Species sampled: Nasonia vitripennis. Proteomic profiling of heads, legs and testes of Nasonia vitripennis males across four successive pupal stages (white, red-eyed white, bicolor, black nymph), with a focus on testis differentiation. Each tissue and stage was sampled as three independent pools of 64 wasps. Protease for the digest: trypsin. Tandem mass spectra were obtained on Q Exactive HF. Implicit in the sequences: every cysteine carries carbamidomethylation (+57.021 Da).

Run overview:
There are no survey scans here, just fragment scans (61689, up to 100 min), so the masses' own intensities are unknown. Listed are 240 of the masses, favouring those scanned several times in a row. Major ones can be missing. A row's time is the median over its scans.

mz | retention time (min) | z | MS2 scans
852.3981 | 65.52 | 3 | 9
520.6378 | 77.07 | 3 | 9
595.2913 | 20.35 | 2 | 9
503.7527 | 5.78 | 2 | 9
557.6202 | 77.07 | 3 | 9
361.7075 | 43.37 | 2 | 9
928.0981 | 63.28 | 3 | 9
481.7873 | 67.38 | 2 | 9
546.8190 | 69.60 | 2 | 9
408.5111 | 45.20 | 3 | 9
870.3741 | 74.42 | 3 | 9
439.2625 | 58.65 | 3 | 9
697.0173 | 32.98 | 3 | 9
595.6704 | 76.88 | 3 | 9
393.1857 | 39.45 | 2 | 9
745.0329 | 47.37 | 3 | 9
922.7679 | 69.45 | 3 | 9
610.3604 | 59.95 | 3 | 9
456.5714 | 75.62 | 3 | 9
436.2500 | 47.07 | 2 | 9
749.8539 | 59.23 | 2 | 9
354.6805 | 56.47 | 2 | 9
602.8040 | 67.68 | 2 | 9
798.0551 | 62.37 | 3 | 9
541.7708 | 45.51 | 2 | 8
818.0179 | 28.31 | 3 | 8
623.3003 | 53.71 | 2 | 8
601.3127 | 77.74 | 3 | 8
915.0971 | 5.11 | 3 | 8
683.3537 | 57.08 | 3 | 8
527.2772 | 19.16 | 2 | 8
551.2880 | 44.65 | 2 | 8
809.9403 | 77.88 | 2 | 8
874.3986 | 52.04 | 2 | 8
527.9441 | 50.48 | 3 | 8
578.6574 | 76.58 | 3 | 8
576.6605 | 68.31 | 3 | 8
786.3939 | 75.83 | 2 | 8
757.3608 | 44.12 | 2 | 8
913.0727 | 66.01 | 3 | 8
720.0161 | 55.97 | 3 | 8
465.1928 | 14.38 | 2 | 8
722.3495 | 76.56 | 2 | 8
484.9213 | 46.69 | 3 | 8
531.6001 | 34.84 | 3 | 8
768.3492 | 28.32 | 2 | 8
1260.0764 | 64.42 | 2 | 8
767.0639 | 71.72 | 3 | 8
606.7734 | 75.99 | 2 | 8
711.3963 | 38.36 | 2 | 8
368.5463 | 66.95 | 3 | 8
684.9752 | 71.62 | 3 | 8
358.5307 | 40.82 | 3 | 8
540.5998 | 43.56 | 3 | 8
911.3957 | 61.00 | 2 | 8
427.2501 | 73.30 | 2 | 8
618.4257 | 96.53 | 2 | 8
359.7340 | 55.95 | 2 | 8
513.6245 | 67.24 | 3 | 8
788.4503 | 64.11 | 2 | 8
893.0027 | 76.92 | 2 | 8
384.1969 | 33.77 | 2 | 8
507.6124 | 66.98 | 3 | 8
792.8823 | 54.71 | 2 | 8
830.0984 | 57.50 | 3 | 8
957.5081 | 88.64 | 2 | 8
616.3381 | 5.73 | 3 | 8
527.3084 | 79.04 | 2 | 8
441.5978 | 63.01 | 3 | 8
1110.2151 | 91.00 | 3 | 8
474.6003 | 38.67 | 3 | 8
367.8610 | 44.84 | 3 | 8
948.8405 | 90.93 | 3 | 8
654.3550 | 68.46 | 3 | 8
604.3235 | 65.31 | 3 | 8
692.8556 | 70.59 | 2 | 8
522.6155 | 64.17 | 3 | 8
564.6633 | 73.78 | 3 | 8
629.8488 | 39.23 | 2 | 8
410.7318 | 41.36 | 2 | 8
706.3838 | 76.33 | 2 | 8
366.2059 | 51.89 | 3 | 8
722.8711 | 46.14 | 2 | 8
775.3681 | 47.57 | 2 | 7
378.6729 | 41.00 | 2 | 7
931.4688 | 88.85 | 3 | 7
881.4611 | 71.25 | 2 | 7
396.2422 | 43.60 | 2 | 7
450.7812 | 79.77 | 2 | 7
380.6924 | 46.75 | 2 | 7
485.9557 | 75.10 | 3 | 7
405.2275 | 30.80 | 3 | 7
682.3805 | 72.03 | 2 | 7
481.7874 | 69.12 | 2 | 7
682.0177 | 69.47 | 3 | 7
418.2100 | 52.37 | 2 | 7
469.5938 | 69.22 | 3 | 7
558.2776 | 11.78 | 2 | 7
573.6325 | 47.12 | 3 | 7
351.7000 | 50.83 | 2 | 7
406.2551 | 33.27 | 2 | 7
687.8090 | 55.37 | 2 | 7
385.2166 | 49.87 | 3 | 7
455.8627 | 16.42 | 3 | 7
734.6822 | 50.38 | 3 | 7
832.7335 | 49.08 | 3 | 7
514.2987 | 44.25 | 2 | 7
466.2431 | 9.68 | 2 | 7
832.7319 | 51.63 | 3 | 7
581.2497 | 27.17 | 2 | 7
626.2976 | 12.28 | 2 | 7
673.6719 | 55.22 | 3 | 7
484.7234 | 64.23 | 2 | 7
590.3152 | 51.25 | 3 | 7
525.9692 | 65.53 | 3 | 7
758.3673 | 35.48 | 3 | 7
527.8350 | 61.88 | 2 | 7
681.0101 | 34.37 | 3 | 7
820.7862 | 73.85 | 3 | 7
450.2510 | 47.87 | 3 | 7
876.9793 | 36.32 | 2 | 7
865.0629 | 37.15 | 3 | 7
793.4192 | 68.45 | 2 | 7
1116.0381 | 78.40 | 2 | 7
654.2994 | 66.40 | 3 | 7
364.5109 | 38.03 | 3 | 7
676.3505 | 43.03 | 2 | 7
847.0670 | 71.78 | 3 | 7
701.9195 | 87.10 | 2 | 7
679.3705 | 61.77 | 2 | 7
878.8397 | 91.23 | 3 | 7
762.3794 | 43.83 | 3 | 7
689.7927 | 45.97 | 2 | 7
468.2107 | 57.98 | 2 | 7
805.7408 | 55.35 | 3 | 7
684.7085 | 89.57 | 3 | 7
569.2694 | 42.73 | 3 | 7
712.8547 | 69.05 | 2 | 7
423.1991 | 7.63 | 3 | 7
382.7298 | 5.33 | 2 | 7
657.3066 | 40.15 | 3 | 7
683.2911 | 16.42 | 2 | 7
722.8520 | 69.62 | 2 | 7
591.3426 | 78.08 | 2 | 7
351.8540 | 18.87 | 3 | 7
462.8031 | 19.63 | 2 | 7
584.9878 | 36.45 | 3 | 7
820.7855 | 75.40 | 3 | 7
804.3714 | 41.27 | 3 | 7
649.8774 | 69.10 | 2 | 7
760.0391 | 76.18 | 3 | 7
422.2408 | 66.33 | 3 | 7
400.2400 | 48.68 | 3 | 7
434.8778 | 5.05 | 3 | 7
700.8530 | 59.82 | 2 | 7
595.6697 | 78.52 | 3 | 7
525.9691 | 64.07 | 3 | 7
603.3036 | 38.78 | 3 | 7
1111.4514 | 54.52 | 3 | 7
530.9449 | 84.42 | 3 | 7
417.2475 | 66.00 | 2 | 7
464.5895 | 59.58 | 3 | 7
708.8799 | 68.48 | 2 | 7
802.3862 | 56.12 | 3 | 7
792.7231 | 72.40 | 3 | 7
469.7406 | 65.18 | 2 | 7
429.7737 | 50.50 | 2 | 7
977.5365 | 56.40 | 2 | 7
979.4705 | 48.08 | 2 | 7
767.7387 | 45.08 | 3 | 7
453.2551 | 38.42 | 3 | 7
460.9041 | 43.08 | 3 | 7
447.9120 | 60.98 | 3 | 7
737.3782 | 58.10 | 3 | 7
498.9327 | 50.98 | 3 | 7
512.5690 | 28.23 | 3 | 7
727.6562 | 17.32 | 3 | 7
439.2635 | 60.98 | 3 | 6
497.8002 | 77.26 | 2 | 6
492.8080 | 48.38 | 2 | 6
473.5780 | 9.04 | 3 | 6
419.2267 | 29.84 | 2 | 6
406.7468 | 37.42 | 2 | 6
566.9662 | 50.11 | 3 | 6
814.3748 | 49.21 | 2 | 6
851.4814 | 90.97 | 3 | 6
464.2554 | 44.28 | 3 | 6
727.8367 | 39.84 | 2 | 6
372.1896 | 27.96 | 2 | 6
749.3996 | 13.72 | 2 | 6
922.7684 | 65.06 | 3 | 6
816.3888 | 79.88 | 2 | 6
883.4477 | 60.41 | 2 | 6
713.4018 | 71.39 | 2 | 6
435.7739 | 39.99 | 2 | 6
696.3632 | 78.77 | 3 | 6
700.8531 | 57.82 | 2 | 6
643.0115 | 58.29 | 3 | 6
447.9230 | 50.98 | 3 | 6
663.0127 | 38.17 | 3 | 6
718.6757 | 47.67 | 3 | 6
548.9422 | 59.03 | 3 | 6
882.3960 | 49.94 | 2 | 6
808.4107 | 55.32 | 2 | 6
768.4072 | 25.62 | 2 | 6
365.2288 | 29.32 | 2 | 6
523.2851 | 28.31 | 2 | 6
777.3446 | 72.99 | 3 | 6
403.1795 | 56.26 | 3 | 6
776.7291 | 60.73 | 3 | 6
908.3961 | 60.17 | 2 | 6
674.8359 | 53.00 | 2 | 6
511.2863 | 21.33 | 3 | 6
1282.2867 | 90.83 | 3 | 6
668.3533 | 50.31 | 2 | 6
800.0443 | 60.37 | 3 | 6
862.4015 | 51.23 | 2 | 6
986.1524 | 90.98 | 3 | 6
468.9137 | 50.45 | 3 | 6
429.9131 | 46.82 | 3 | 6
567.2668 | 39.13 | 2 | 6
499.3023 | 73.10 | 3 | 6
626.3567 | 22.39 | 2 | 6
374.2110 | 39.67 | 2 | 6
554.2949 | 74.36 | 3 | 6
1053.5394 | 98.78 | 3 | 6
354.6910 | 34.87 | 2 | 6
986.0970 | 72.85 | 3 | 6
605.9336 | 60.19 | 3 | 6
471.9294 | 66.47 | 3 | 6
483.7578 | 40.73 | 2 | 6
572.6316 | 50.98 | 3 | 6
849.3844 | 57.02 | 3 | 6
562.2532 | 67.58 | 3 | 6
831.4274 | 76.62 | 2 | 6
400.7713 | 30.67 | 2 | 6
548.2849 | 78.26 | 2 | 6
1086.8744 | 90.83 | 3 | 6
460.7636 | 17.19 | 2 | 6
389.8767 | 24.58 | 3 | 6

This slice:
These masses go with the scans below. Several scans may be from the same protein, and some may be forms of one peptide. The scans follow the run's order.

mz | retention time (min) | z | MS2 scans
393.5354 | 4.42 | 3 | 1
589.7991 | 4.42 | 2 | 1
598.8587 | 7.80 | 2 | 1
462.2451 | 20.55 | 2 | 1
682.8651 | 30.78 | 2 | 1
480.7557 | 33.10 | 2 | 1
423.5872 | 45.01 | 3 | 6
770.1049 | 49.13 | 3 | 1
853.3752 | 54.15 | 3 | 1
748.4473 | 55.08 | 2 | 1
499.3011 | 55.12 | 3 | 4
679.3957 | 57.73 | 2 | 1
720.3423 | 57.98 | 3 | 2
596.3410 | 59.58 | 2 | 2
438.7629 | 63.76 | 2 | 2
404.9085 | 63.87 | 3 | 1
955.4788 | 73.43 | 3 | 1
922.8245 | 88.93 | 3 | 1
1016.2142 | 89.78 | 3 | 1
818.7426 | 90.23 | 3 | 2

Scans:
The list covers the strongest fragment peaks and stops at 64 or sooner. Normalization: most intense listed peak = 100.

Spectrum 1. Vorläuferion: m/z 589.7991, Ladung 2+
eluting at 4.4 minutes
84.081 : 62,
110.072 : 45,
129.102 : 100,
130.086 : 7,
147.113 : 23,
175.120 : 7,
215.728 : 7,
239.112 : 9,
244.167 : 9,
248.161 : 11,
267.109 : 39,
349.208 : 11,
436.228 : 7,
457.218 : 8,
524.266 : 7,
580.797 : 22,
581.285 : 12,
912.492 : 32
Ranking:
- HEGHQLQTTK [very likely, 90%]
Annotated peaks: 147.113 [y1]; 248.161 [y2]; 349.208 [y3]; 912.492 [y8]; 267.109 [b2]; 129.102 [y1-H2O]; 130.086 [y1-NH3]; 457.218 [b8-H2O(2+)]; 239.112 [a2]; 580.797 [precursor-H2O(2+)]; 581.285 [precursor-NH3(2+)]; 436.228 [GHQL internal]; 84.081 [K-NH3 immonium]; 110.072 [H immonium]

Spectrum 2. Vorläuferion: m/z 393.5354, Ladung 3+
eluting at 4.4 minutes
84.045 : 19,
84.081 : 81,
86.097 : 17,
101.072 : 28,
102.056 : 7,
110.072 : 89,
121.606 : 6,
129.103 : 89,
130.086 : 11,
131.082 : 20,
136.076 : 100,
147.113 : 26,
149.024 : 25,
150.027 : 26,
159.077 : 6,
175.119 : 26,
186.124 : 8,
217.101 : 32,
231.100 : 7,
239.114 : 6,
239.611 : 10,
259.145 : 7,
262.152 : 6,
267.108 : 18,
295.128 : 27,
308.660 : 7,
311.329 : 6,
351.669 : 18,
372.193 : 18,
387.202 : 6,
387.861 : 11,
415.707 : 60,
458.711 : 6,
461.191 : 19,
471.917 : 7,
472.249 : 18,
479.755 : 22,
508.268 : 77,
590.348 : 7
Ranking:
- HEGHQLQTTK [very likely, 90%]
Annotated peaks: 147.113 [y1]; 590.348 [y5]; 267.108 [b2]; 461.191 [b4]; 231.100 [b4(2+)]; 295.128 [b5(2+)]; 351.669 [b6(2+)]; 129.103 [y1-H2O]; 130.086 [y1-NH3]; 239.114 [a2]; 387.861 [precursor-NH3(3+)]; 84.045 [E-H2O immonium]; 84.081 [K-NH3 immonium]; 86.097 [L/I immonium]; 101.072 [Q immonium]; 102.056 [E immonium]; 110.072 [H immonium]

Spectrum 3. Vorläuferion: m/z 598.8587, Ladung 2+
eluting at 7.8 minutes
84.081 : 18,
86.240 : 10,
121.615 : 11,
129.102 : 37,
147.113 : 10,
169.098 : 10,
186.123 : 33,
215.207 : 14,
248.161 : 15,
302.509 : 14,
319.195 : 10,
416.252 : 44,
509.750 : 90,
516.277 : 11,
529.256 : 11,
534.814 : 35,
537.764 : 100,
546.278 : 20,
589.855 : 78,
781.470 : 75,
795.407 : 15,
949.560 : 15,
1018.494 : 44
Ranking:
- NVSRPVKPATK [very likely, 90%]
Annotated peaks: 147.113 [y1]; 248.161 [y2]; 319.195 [y3]; 416.252 [y4]; 781.470 [b7]; 949.560 [b9]; 129.102 [y1-H2O]; 186.123 [a2]; 589.855 [precursor-H2O(2+)]; 84.081 [K-NH3 immonium]

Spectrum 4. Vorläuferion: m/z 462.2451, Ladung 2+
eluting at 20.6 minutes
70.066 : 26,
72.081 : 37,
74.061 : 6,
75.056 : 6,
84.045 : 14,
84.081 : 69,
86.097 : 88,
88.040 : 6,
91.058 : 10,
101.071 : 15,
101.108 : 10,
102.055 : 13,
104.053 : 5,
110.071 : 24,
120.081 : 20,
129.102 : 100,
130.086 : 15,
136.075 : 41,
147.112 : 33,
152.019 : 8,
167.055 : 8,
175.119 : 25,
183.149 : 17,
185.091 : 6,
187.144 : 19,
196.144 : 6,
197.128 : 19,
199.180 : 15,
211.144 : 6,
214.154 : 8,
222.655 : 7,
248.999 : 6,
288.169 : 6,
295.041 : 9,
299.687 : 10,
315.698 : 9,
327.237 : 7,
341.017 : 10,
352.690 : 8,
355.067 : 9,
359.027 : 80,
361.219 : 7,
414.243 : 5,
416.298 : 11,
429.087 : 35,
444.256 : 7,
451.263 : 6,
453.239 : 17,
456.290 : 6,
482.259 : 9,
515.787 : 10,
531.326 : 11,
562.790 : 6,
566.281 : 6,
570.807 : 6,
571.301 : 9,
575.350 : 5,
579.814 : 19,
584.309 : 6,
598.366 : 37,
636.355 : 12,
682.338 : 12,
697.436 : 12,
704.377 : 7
Ranking:
- QIAEATYK [very likely, 90%]
Annotated peaks: 147.112 [y1]; 482.259 [y4]; 682.338 [y6]; 129.102 [y1-H2O]; 130.086 [y1-NH3]; 101.071 [a1]; 214.154 [a2]; 453.239 [precursor-H2O(2+)]; 74.061 [T immonium]; 84.045 [E-H2O immonium]; 84.081 [K-NH3 immonium]; 86.097 [L/I immonium]; 101.108 [K immonium]; 102.055 [E immonium]; 136.075 [Y immonium]

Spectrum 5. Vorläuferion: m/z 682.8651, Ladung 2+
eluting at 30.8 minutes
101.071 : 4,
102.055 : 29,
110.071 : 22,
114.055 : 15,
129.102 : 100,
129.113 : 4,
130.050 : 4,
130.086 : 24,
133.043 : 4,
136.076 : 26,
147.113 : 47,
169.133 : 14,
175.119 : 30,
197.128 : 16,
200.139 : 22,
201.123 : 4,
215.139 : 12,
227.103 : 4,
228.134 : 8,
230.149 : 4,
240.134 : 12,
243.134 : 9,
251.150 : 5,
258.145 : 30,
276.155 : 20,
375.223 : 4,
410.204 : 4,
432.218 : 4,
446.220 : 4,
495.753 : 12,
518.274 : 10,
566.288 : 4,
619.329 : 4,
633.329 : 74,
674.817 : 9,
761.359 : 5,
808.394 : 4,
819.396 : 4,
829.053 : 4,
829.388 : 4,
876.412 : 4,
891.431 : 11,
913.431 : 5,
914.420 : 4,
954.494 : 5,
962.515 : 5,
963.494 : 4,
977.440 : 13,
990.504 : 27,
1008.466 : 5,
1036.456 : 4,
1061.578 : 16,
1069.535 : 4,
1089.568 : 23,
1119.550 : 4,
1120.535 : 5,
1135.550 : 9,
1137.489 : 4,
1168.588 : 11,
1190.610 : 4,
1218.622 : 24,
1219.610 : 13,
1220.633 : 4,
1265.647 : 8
Ranking:
- VPVDRPYYVEK [near certain, 99%]
Annotated peaks: 147.113 [y1]; 276.155 [y2]; 375.223 [y3]; 954.494 [y7]; 1069.535 [y8]; 1168.588 [y9]; 1265.647 [y10]; 633.329 [y10(2+)]; 197.128 [b2]; 990.504 [b8]; 495.753 [b8(2+)]; 1089.568 [b9]; 1218.622 [b10]; 129.102 [y1-H2O]; 130.086 [y1-NH3]; 258.145 [y2-H2O]; 169.133 [a2]; 1061.578 [a9]; 1190.610 [a10]; 102.055 [E immonium]; 129.113 [R immonium]; 136.076 [Y immonium]

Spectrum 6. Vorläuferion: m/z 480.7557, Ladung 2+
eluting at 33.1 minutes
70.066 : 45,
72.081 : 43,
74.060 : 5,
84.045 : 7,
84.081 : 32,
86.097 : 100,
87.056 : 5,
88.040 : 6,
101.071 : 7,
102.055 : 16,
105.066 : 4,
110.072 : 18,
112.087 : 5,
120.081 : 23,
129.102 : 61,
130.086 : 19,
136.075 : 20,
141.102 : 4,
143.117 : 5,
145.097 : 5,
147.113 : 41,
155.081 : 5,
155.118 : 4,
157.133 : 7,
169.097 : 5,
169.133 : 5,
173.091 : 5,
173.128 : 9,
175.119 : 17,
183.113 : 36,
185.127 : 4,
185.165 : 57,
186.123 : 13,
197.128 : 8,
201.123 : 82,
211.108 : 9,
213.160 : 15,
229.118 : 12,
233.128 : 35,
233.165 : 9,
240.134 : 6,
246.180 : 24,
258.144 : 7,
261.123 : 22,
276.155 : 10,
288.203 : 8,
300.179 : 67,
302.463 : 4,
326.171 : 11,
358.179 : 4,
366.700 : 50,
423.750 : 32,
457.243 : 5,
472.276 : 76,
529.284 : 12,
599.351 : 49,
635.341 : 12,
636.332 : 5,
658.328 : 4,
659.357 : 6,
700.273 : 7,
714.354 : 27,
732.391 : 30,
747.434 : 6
Ranking:
- EVPYPVEK [near certain, 99%]
Annotated peaks: 147.113 [y1]; 276.155 [y2]; 472.276 [y4]; 635.341 [y5]; 732.391 [y6]; 366.700 [y6(2+)]; 229.118 [b2]; 326.171 [b3]; 129.102 [y1-H2O]; 130.086 [y1-NH3]; 258.144 [y2-H2O]; 211.108 [b2-H2O]; 102.055 [a1]; 201.123 [a2]; 457.243 [VPYP internal]; 70.066 [P immonium]; 72.081 [V immonium]; 84.045 [E-H2O immonium]; 84.081 [K-NH3 immonium]; 136.075 [Y immonium]

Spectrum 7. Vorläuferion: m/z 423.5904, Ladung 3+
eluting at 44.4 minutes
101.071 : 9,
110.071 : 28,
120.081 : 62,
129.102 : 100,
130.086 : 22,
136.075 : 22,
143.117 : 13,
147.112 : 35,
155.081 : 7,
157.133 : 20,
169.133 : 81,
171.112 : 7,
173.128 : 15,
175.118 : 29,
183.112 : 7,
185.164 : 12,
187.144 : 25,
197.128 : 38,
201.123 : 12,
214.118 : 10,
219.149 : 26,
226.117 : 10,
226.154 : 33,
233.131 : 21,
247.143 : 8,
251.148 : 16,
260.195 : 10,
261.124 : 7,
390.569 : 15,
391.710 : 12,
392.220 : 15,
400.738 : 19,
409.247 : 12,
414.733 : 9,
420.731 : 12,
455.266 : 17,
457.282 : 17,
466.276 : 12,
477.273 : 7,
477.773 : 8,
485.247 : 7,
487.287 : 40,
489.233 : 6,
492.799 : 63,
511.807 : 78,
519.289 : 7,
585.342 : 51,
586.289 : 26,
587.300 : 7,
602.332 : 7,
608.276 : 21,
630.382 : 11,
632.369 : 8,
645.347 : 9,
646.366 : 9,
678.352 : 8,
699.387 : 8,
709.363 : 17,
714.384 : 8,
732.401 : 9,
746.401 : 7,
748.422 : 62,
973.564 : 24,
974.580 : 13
Ranking:
- VPVPKPYEVIK [near certain, 99%]
Annotated peaks: 147.112 [y1]; 260.195 [y2]; 748.422 [y6]; 973.564 [y8]; 487.287 [y8(2+)]; 585.342 [y10(2+)]; 390.569 [y10(3+)]; 197.128 [b2]; 129.102 [y1-H2O]; 130.086 [y1-NH3]; 169.133 [a2]; 489.233 [PYEV internal]; 714.384 [PKPYEV internal]; 136.075 [Y immonium]

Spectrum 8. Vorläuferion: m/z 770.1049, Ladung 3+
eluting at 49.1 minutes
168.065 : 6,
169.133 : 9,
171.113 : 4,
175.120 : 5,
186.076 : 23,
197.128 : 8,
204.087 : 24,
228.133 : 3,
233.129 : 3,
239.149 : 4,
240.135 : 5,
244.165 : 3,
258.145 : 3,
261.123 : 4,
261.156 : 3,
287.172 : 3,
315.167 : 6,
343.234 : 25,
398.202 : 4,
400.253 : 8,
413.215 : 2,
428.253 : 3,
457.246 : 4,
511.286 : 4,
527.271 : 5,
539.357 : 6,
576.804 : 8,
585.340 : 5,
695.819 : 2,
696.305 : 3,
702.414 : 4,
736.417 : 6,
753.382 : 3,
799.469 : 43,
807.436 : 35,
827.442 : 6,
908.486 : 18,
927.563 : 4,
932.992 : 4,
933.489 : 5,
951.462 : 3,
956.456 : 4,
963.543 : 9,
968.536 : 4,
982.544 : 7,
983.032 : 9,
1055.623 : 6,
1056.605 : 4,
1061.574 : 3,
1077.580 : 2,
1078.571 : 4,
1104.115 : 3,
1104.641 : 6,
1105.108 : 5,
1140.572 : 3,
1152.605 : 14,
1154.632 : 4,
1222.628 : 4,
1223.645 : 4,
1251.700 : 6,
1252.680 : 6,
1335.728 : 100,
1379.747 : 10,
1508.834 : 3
Ranking:
- VPVDRPYPVEVQKPYPVPVK as its M+2 isotope [near certain, 99%]
Annotated peaks: 343.234 [y3]; 539.357 [y5]; 702.414 [y6]; 799.469 [y7]; 927.563 [y8]; 1055.623 [y9]; 1104.115 [y19(2+)]; 736.417 [y19(3+)]; 197.128 [b2]; 827.442 [b7]; 1152.605 [b10]; 576.804 [b10(2+)]; 1379.747 [b12]; 932.992 [b16(2+)]; 982.544 [b17(2+)]; 169.133 [a2]; 457.246 [PYPV internal]; 933.489 [b16(2+) 13C]

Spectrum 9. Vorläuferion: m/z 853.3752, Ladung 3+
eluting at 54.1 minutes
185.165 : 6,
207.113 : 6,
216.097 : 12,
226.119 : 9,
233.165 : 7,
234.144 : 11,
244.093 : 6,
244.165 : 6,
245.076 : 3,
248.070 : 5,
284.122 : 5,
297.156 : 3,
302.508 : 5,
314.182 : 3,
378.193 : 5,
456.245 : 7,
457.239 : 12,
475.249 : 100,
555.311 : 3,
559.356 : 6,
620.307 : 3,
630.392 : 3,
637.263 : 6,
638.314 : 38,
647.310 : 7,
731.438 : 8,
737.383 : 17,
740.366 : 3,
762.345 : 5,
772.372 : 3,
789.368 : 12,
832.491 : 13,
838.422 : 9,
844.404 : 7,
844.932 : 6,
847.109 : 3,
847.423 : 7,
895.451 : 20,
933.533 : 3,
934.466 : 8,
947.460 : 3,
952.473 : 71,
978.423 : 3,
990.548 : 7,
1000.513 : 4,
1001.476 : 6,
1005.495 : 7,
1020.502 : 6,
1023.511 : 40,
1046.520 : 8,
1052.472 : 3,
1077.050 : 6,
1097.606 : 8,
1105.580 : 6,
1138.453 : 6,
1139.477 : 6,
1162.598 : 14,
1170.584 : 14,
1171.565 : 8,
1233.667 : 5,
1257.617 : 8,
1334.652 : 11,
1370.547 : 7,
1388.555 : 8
Ranking:
- ANKFGEDESCYSFAGGTVYPGSSK [near certain, 99%]
Annotated peaks: 234.144 [y2]; 378.193 [y4]; 475.249 [y5]; 638.314 [y6]; 737.383 [y7]; 838.422 [y8]; 895.451 [y9]; 952.473 [y10]; 1023.511 [y11]; 1170.584 [y12]; 1257.617 [y13]; 314.182 [b3]; 647.310 [b6]; 762.345 [b7]; 978.423 [b9]; 1138.453 [b10]; 1388.555 [b12]; 457.239 [y5-H2O]; 620.307 [y6-H2O]; 934.466 [y10-H2O]; 1005.495 [y11-H2O]; 297.156 [b3-NH3]; 1370.547 [b12-H2O]; 216.097 [GGT internal]; 245.076 [ED internal]; 248.070 [SC internal]

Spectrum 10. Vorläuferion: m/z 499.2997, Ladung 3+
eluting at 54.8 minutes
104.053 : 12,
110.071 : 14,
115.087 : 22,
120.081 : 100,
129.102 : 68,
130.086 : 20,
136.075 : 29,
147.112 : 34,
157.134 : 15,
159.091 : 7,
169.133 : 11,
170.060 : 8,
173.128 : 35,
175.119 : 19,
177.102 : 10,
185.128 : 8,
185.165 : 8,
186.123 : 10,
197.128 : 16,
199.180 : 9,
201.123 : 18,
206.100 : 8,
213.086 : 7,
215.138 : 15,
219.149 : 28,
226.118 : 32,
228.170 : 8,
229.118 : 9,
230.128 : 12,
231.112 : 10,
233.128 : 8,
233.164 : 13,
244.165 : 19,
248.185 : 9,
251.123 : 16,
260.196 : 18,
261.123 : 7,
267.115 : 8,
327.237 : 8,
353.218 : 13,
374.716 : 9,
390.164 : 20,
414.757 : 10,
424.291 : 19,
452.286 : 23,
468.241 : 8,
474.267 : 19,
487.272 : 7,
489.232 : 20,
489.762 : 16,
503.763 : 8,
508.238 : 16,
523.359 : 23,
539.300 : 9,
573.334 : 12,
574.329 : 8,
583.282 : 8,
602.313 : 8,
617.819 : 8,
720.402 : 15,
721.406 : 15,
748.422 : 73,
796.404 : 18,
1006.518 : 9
Ranking:
- VKVPVPQPYEVIK [near certain, 99%]
Annotated peaks: 147.112 [y1]; 260.196 [y2]; 748.422 [y6]; 374.716 [y6(2+)]; 487.272 [y8(2+)]; 228.170 [b2]; 327.237 [b3]; 424.291 [b4]; 523.359 [b5]; 129.102 [y1-H2O]; 130.086 [y1-NH3]; 390.164 [PYE internal]; 489.232 [PYEV internal]; 602.313 [PYEVI internal]; 136.075 [Y immonium]

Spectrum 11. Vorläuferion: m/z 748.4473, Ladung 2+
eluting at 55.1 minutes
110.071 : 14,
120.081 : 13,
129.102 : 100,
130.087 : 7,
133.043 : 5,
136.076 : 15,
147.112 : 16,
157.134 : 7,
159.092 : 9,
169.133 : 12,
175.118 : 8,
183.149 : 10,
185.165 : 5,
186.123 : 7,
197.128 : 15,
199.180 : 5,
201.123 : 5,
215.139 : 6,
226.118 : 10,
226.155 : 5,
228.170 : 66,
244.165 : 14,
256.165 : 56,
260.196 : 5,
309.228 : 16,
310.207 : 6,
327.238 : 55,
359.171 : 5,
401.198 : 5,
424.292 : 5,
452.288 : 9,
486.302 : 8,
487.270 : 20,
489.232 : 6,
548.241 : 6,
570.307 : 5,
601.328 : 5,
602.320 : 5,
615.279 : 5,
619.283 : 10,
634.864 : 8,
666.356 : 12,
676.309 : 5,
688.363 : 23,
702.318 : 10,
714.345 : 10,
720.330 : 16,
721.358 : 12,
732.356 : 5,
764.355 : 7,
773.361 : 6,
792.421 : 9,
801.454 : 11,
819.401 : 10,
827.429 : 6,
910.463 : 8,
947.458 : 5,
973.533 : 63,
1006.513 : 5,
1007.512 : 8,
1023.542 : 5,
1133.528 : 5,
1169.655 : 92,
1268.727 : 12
The same neutral mass as scan 10, at another charge and at about the same time. Shared peaks include that scan's b2, b3, b4, y1, y2 and y8(2+).
Ranking:
- VKVPVPQPYEVIK [near certain, 99%]
Annotated peaks: 147.112 [y1]; 260.196 [y2]; 973.533 [y8]; 487.270 [y8(2+)]; 1169.655 [y10]; 1268.727 [y11]; 634.864 [y11(2+)]; 228.170 [b2]; 327.238 [b3]; 424.292 [b4]; 129.102 [y1-H2O]; 130.087 [y1-NH3]; 309.228 [b3-H2O]; 169.133 [VP-CO internal]; 197.128 [VP internal]; 226.118 [PQ internal]; 489.232 [PYEV internal]; 602.320 [PYEVI internal]; 615.279 [PQPYE internal]; 714.345 [PQPYEV internal]; 136.076 [Y immonium]

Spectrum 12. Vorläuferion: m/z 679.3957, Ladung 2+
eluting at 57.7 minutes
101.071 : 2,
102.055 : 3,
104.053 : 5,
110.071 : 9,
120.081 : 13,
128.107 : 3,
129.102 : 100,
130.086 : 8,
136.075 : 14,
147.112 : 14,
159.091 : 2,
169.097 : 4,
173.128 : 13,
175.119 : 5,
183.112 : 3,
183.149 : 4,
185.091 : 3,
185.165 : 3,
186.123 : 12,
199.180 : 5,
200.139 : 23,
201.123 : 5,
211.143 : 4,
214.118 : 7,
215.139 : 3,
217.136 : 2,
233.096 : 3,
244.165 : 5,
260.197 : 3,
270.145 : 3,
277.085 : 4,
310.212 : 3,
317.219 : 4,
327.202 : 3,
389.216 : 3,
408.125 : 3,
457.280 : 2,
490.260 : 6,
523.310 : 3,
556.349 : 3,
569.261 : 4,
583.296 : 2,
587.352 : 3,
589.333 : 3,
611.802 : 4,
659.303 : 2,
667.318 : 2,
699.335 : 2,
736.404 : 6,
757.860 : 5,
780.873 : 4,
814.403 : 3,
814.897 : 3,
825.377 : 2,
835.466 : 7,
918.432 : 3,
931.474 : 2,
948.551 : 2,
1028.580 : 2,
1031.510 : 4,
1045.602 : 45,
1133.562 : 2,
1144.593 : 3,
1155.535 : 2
Ranking:
- KKVAEVWAEAVK [likely, 70%]
- something else [long shot, 30%]
Annotated peaks: 147.112 [y1]; 317.219 [y3]; 931.474 [y8]; 556.349 [b5]; 129.102 [y1-H2O]; 130.086 [y1-NH3]; 102.055 [E immonium]; 159.091 [W immonium]

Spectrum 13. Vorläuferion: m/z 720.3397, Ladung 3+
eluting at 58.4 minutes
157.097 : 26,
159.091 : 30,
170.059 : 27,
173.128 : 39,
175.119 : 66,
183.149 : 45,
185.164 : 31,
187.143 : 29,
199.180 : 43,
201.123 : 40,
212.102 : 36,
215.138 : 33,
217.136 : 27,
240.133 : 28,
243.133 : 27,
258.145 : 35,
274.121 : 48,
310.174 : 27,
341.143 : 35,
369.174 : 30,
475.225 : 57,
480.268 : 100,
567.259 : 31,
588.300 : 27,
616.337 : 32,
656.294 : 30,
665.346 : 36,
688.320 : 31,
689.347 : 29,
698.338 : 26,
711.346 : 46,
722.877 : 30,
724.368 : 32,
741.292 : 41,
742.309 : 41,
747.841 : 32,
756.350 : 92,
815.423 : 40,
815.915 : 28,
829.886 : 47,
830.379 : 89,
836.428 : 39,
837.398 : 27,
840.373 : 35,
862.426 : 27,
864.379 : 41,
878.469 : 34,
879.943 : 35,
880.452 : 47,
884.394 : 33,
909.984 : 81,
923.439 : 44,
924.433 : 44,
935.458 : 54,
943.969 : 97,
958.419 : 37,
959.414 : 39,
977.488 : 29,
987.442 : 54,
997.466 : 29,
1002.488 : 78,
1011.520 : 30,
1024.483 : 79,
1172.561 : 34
Ranking:
- LHSTDGICLCPSDSPICVK [very likely, 90%]
Annotated peaks: 616.337 [y5]; 1002.488 [y9]; 724.368 [b7]; 884.394 [b8]; 997.466 [b9]
Probable co-eluting peptide: VGTEIFPNEFTSGNGQPAHR (3+, m/z 720.01): 157.097 [b2]; 175.119 [y1]; 258.145 [b3]; 480.268 [y4]; 665.346 [y6]; 923.439 [y9]; 1024.483 [y10]

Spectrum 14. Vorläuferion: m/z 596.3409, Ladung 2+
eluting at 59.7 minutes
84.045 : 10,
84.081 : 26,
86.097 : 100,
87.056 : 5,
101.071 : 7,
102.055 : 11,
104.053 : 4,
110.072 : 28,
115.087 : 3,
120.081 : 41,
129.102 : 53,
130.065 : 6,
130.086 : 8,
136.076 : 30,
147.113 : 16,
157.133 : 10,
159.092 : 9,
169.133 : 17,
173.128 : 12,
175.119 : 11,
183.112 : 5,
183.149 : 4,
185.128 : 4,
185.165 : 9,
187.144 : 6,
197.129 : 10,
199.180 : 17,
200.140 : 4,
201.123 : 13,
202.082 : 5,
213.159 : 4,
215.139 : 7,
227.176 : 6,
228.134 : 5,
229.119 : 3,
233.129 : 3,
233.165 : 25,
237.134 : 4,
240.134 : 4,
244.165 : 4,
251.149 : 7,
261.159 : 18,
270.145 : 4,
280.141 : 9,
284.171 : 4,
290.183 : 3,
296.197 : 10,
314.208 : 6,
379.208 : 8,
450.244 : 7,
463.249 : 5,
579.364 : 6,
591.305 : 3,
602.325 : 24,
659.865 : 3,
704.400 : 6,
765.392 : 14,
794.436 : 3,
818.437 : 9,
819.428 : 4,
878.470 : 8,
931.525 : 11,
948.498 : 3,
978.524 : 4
Ranking:
- LFLNLQTSQK [near certain, 99%]
Annotated peaks: 147.113 [y1]; 463.249 [y4]; 591.305 [y5]; 704.400 [y6]; 818.437 [y7]; 931.525 [y8]; 261.159 [b2]; 129.102 [y1-H2O]; 130.086 [y1-NH3]; 233.165 [a2]; 84.045 [Q-NH3 immonium]; 84.081 [K-NH3 immonium]; 86.097 [L/I immonium]; 87.056 [N immonium]; 101.071 [Q immonium]; 120.081 [F immonium]
Probable co-eluting peptide: LSILYPATTGR (2+, m/z 596.34): 175.119 [y1]; 201.123 [b2]; 314.208 [b3]; 602.325 [y6]; 765.392 [y7]; 878.470 [y8]

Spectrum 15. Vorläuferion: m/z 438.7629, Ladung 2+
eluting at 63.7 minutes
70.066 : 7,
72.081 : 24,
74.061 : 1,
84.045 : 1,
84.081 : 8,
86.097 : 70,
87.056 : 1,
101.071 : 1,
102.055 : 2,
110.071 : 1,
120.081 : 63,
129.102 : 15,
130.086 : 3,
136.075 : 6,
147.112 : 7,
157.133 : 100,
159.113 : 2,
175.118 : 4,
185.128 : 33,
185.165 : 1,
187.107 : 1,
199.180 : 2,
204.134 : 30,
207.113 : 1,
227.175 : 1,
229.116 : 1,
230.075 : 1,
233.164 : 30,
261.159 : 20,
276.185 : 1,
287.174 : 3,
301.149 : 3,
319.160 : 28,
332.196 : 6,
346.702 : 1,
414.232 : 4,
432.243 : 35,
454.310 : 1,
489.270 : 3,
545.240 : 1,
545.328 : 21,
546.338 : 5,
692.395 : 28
Ranking:
- ALFIIDGK [near certain, 99%]
Annotated peaks: 147.112 [y1]; 204.134 [y2]; 319.160 [y3]; 432.243 [y4]; 545.328 [y5]; 692.395 [y6]; 346.702 [y6(2+)]; 185.128 [b2]; 332.196 [b3]; 129.102 [y1-H2O]; 130.086 [y1-NH3]; 187.107 [y2-NH3]; 301.149 [y3-H2O]; 414.232 [y4-H2O]; 157.133 [a2]; 199.180 [II-CO internal]; 227.175 [II internal]; 229.116 [ID internal]; 233.164 [LF-CO internal]; 261.159 [LF internal]; 489.270 [FIID internal]; 84.081 [K-NH3 immonium]; 86.097 [L/I immonium]; 120.081 [F immonium]

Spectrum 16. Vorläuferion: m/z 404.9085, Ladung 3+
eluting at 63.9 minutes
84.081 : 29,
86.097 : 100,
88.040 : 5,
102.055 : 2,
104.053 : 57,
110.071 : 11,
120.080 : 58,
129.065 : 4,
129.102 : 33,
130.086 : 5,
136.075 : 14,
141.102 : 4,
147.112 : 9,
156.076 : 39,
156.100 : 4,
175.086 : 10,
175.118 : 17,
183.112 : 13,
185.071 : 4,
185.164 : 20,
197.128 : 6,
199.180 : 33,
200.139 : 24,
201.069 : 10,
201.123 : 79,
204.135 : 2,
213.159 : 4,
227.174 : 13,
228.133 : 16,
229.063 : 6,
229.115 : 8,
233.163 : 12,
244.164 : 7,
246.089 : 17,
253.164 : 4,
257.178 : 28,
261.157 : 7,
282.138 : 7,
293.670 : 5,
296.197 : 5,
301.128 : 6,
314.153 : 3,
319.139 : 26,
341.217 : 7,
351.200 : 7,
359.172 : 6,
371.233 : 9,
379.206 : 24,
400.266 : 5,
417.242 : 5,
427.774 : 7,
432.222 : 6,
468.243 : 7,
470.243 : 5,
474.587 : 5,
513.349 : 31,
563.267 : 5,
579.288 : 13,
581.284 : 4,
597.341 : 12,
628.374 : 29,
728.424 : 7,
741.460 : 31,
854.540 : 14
Ranking:
- MNLLLDIRPK [near certain, 99%]
Annotated peaks: 147.112 [y1]; 244.164 [y2]; 400.266 [y3]; 513.349 [y4]; 257.178 [y4(2+)]; 628.374 [y5]; 741.460 [y6]; 371.233 [y6(2+)]; 854.540 [y7]; 427.774 [y7(2+)]; 246.089 [b2]; 359.172 [b3]; 129.102 [y1-H2O]; 130.086 [y1-NH3]; 229.063 [b2-NH3]; 341.217 [NLL internal]; 84.081 [K-NH3 immonium]; 86.097 [L/I immonium]; 88.040 [D immonium]; 104.053 [M immonium]

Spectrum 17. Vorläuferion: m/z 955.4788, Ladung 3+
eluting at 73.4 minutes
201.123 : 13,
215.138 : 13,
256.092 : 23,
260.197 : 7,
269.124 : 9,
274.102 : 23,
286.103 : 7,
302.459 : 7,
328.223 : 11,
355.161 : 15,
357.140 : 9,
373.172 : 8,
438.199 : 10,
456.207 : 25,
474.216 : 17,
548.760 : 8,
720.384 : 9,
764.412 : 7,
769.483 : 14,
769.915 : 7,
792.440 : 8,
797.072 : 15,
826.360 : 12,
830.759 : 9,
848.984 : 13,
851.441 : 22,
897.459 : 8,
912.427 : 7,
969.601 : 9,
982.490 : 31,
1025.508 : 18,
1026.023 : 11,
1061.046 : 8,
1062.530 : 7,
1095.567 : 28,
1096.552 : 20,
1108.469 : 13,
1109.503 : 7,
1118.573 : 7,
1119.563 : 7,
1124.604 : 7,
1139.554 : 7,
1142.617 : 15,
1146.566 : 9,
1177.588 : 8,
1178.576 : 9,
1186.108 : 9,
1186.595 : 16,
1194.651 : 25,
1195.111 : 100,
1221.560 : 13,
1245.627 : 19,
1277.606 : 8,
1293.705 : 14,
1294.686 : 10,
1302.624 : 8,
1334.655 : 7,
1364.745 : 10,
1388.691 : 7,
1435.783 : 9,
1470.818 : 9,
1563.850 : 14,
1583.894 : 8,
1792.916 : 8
Ranking: no peptide assigned

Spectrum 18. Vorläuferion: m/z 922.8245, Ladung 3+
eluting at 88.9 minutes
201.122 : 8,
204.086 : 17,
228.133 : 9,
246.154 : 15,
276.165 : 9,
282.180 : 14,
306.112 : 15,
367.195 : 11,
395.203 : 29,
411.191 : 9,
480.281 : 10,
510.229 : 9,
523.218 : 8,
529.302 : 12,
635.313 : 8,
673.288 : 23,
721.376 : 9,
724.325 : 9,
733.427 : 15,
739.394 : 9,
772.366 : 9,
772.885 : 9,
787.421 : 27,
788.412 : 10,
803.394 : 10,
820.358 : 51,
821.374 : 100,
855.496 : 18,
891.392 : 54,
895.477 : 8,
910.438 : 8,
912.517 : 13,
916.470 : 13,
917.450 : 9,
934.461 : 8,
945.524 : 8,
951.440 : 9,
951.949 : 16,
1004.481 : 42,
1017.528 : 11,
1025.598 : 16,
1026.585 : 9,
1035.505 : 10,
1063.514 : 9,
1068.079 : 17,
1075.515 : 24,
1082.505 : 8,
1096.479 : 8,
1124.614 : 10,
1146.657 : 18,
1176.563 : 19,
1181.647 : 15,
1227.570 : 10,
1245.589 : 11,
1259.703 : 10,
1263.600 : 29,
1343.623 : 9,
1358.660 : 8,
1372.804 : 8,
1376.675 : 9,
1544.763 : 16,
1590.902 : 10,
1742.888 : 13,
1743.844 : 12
Ranking:
- ASM(+15.99)VNIDMAQVFALIGEKVPTFAGIK [very likely, 90%]
Annotated peaks: 733.427 [y7]; 1146.657 [y11]; 1372.804 [y13]; 1590.902 [y15]; 1068.079 [y20(2+)]; 1124.614 [y21(2+)]; 1181.647 [y22(2+)]; 306.112 [b3]; 1017.528 [b19(2+)]; 1742.888 [b17-CH4SO]

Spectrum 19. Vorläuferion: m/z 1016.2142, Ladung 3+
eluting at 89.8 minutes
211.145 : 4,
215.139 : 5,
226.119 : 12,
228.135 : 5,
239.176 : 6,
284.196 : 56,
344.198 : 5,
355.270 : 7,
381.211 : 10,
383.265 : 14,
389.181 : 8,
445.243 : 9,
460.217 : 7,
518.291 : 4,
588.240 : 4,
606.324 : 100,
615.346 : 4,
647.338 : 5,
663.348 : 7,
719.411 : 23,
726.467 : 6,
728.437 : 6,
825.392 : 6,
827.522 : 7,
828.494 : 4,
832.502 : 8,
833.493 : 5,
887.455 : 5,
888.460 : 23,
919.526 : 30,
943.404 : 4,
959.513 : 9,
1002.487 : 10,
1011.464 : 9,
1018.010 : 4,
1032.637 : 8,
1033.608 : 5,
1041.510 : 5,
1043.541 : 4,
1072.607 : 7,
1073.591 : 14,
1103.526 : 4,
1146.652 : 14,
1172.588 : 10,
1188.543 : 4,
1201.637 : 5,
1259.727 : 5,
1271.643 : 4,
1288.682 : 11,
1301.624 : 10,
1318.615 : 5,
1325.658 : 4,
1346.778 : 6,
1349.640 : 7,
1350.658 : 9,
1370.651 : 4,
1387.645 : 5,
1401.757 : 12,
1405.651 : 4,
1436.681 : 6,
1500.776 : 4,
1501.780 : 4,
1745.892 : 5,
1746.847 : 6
Ranking:
- GLIVPVFTPFNNDASQSLNLSIIPQYAK [very likely, 90%]
Annotated peaks: 381.211 [y3]; 606.324 [y5]; 719.411 [y6]; 832.502 [y7]; 919.526 [y8]; 1146.652 [y10]; 1259.727 [y11]; 1346.778 [y12]; 959.513 [y26(3+)]; 284.196 [b3]; 383.265 [b4]; 726.467 [b7]; 355.270 [a4]; 211.145 [IP internal]; 226.119 [PQ internal]; 228.135 [LN internal]; 344.198 [PVF internal]; 389.181 [PQY internal]; 445.243 [PVFT internal]; 460.217 [TPFN internal]; 588.240 [PFNND internal]

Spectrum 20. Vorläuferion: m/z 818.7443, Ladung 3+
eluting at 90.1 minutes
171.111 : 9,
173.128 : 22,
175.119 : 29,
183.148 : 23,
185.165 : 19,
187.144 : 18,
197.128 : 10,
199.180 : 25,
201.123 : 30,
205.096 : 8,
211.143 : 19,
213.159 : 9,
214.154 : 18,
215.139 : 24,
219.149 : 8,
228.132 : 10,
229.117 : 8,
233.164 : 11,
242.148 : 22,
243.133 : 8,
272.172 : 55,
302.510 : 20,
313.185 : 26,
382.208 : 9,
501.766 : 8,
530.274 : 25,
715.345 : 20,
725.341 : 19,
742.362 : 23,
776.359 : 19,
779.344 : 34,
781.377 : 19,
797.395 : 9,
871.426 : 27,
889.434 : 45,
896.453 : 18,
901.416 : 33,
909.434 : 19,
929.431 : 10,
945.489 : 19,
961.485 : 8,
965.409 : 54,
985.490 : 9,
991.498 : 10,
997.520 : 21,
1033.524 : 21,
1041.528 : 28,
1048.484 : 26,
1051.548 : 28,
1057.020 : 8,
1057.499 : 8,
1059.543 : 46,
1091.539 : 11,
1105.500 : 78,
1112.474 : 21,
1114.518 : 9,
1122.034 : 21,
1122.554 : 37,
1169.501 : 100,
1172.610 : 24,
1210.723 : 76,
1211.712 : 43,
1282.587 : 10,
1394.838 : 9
Ranking: unassigned

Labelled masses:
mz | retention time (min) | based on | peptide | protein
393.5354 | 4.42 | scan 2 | HEGHQLQTTK | thioredoxin-dependent peroxiredoxin (A0A7M7Q851)
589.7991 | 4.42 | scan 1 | HEGHQLQTTK | thioredoxin-dependent peroxiredoxin (A0A7M7Q851)
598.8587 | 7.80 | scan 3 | NVSRPVKPATK | Ubiquitin carboxyl-terminal hydrolase 47 (A0A7M7QBM2)
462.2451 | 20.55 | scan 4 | QIAEATYK | Ubiquitin carboxyl-terminal hydrolase 47 (A0A7M7QBM2)
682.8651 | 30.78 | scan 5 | VPVDRPYYVEK | Uncharacterized protein (A0A7M6W8H2)
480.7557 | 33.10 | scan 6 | EVPYPVEK | Uncharacterized protein (A0A7M6W8H2)
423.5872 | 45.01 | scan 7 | VPVPKPYEVIK | Uncharacterized protein (A0A7M6W8H2)
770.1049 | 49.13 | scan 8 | VPVDRPYPVEVQKPYPVPVK as its M+2 isotope | Uncharacterized protein (A0A7M6W8H2)
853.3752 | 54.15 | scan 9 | ANKFGEDESCYSFAGGTVYPGSSK | thioredoxin-dependent peroxiredoxin (A0A7M7Q851)
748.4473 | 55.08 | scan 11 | VKVPVPQPYEVIK | Uncharacterized protein (A0A7M6W8H2)
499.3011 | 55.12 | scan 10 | VKVPVPQPYEVIK | Uncharacterized protein (A0A7M6W8H2)
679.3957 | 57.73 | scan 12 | KKVAEVWAEAVK (uncertain) | N-acetylneuraminate lyase (A0A7M7IZJ8), if the peptide is right
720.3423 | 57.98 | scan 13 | LHSTDGICLCPSDSPICVK | Ubiquitin carboxyl-terminal hydrolase 47 (A0A7M7QBM2)
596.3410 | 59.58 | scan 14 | LFLNLQTSQK | Ubiquitin carboxyl-terminal hydrolase 47 (A0A7M7QBM2)
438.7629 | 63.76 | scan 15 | ALFIIDGK | thioredoxin-dependent peroxiredoxin (A0A7M7Q851)
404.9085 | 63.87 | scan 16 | MNLLLDIRPK | Ubiquitin carboxyl-terminal hydrolase 47 (A0A7M7QBM2)
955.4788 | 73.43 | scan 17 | no label | -
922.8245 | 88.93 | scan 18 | ASM(+15.99)VNIDMAQVFALIGEKVPTFAGIK | N-acetylneuraminate lyase (A0A7M7IZJ8)
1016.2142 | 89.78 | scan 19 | GLIVPVFTPFNNDASQSLNLSIIPQYAK | N-acetylneuraminate lyase (A0A7M7IZJ8)
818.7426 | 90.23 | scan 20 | no label | -

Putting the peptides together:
- Scans 1, 2, 9 and 15: 3 peptides of thioredoxin-dependent peroxiredoxin (A0A7M7Q851). These scans cover residues 22-55 and 178-185 of its 253 residues.
- Scans 3, 4, 13, 14 and 16: 5 peptides of Ubiquitin carboxyl-terminal hydrolase 47 (A0A7M7QBM2). These scans cover residues 115-125, 209-218, 637-644, 690-699 and 1127-1145 of its 1277 residues.
- Scans 5, 6, 7, 8, 10 and 11: 5 peptides of Uncharacterized protein (100122712, A0A7M6W8H2). These scans cover residues 167-179, 223-253 and 269-287 of its 323 residues.
- Scans 18 and 19: 2 peptides of N-acetylneuraminate lyase (A0A7M7IZJ8). These scans cover residues 10-37 and 149-174 of its 316 residues. Scan 12 may belong here too.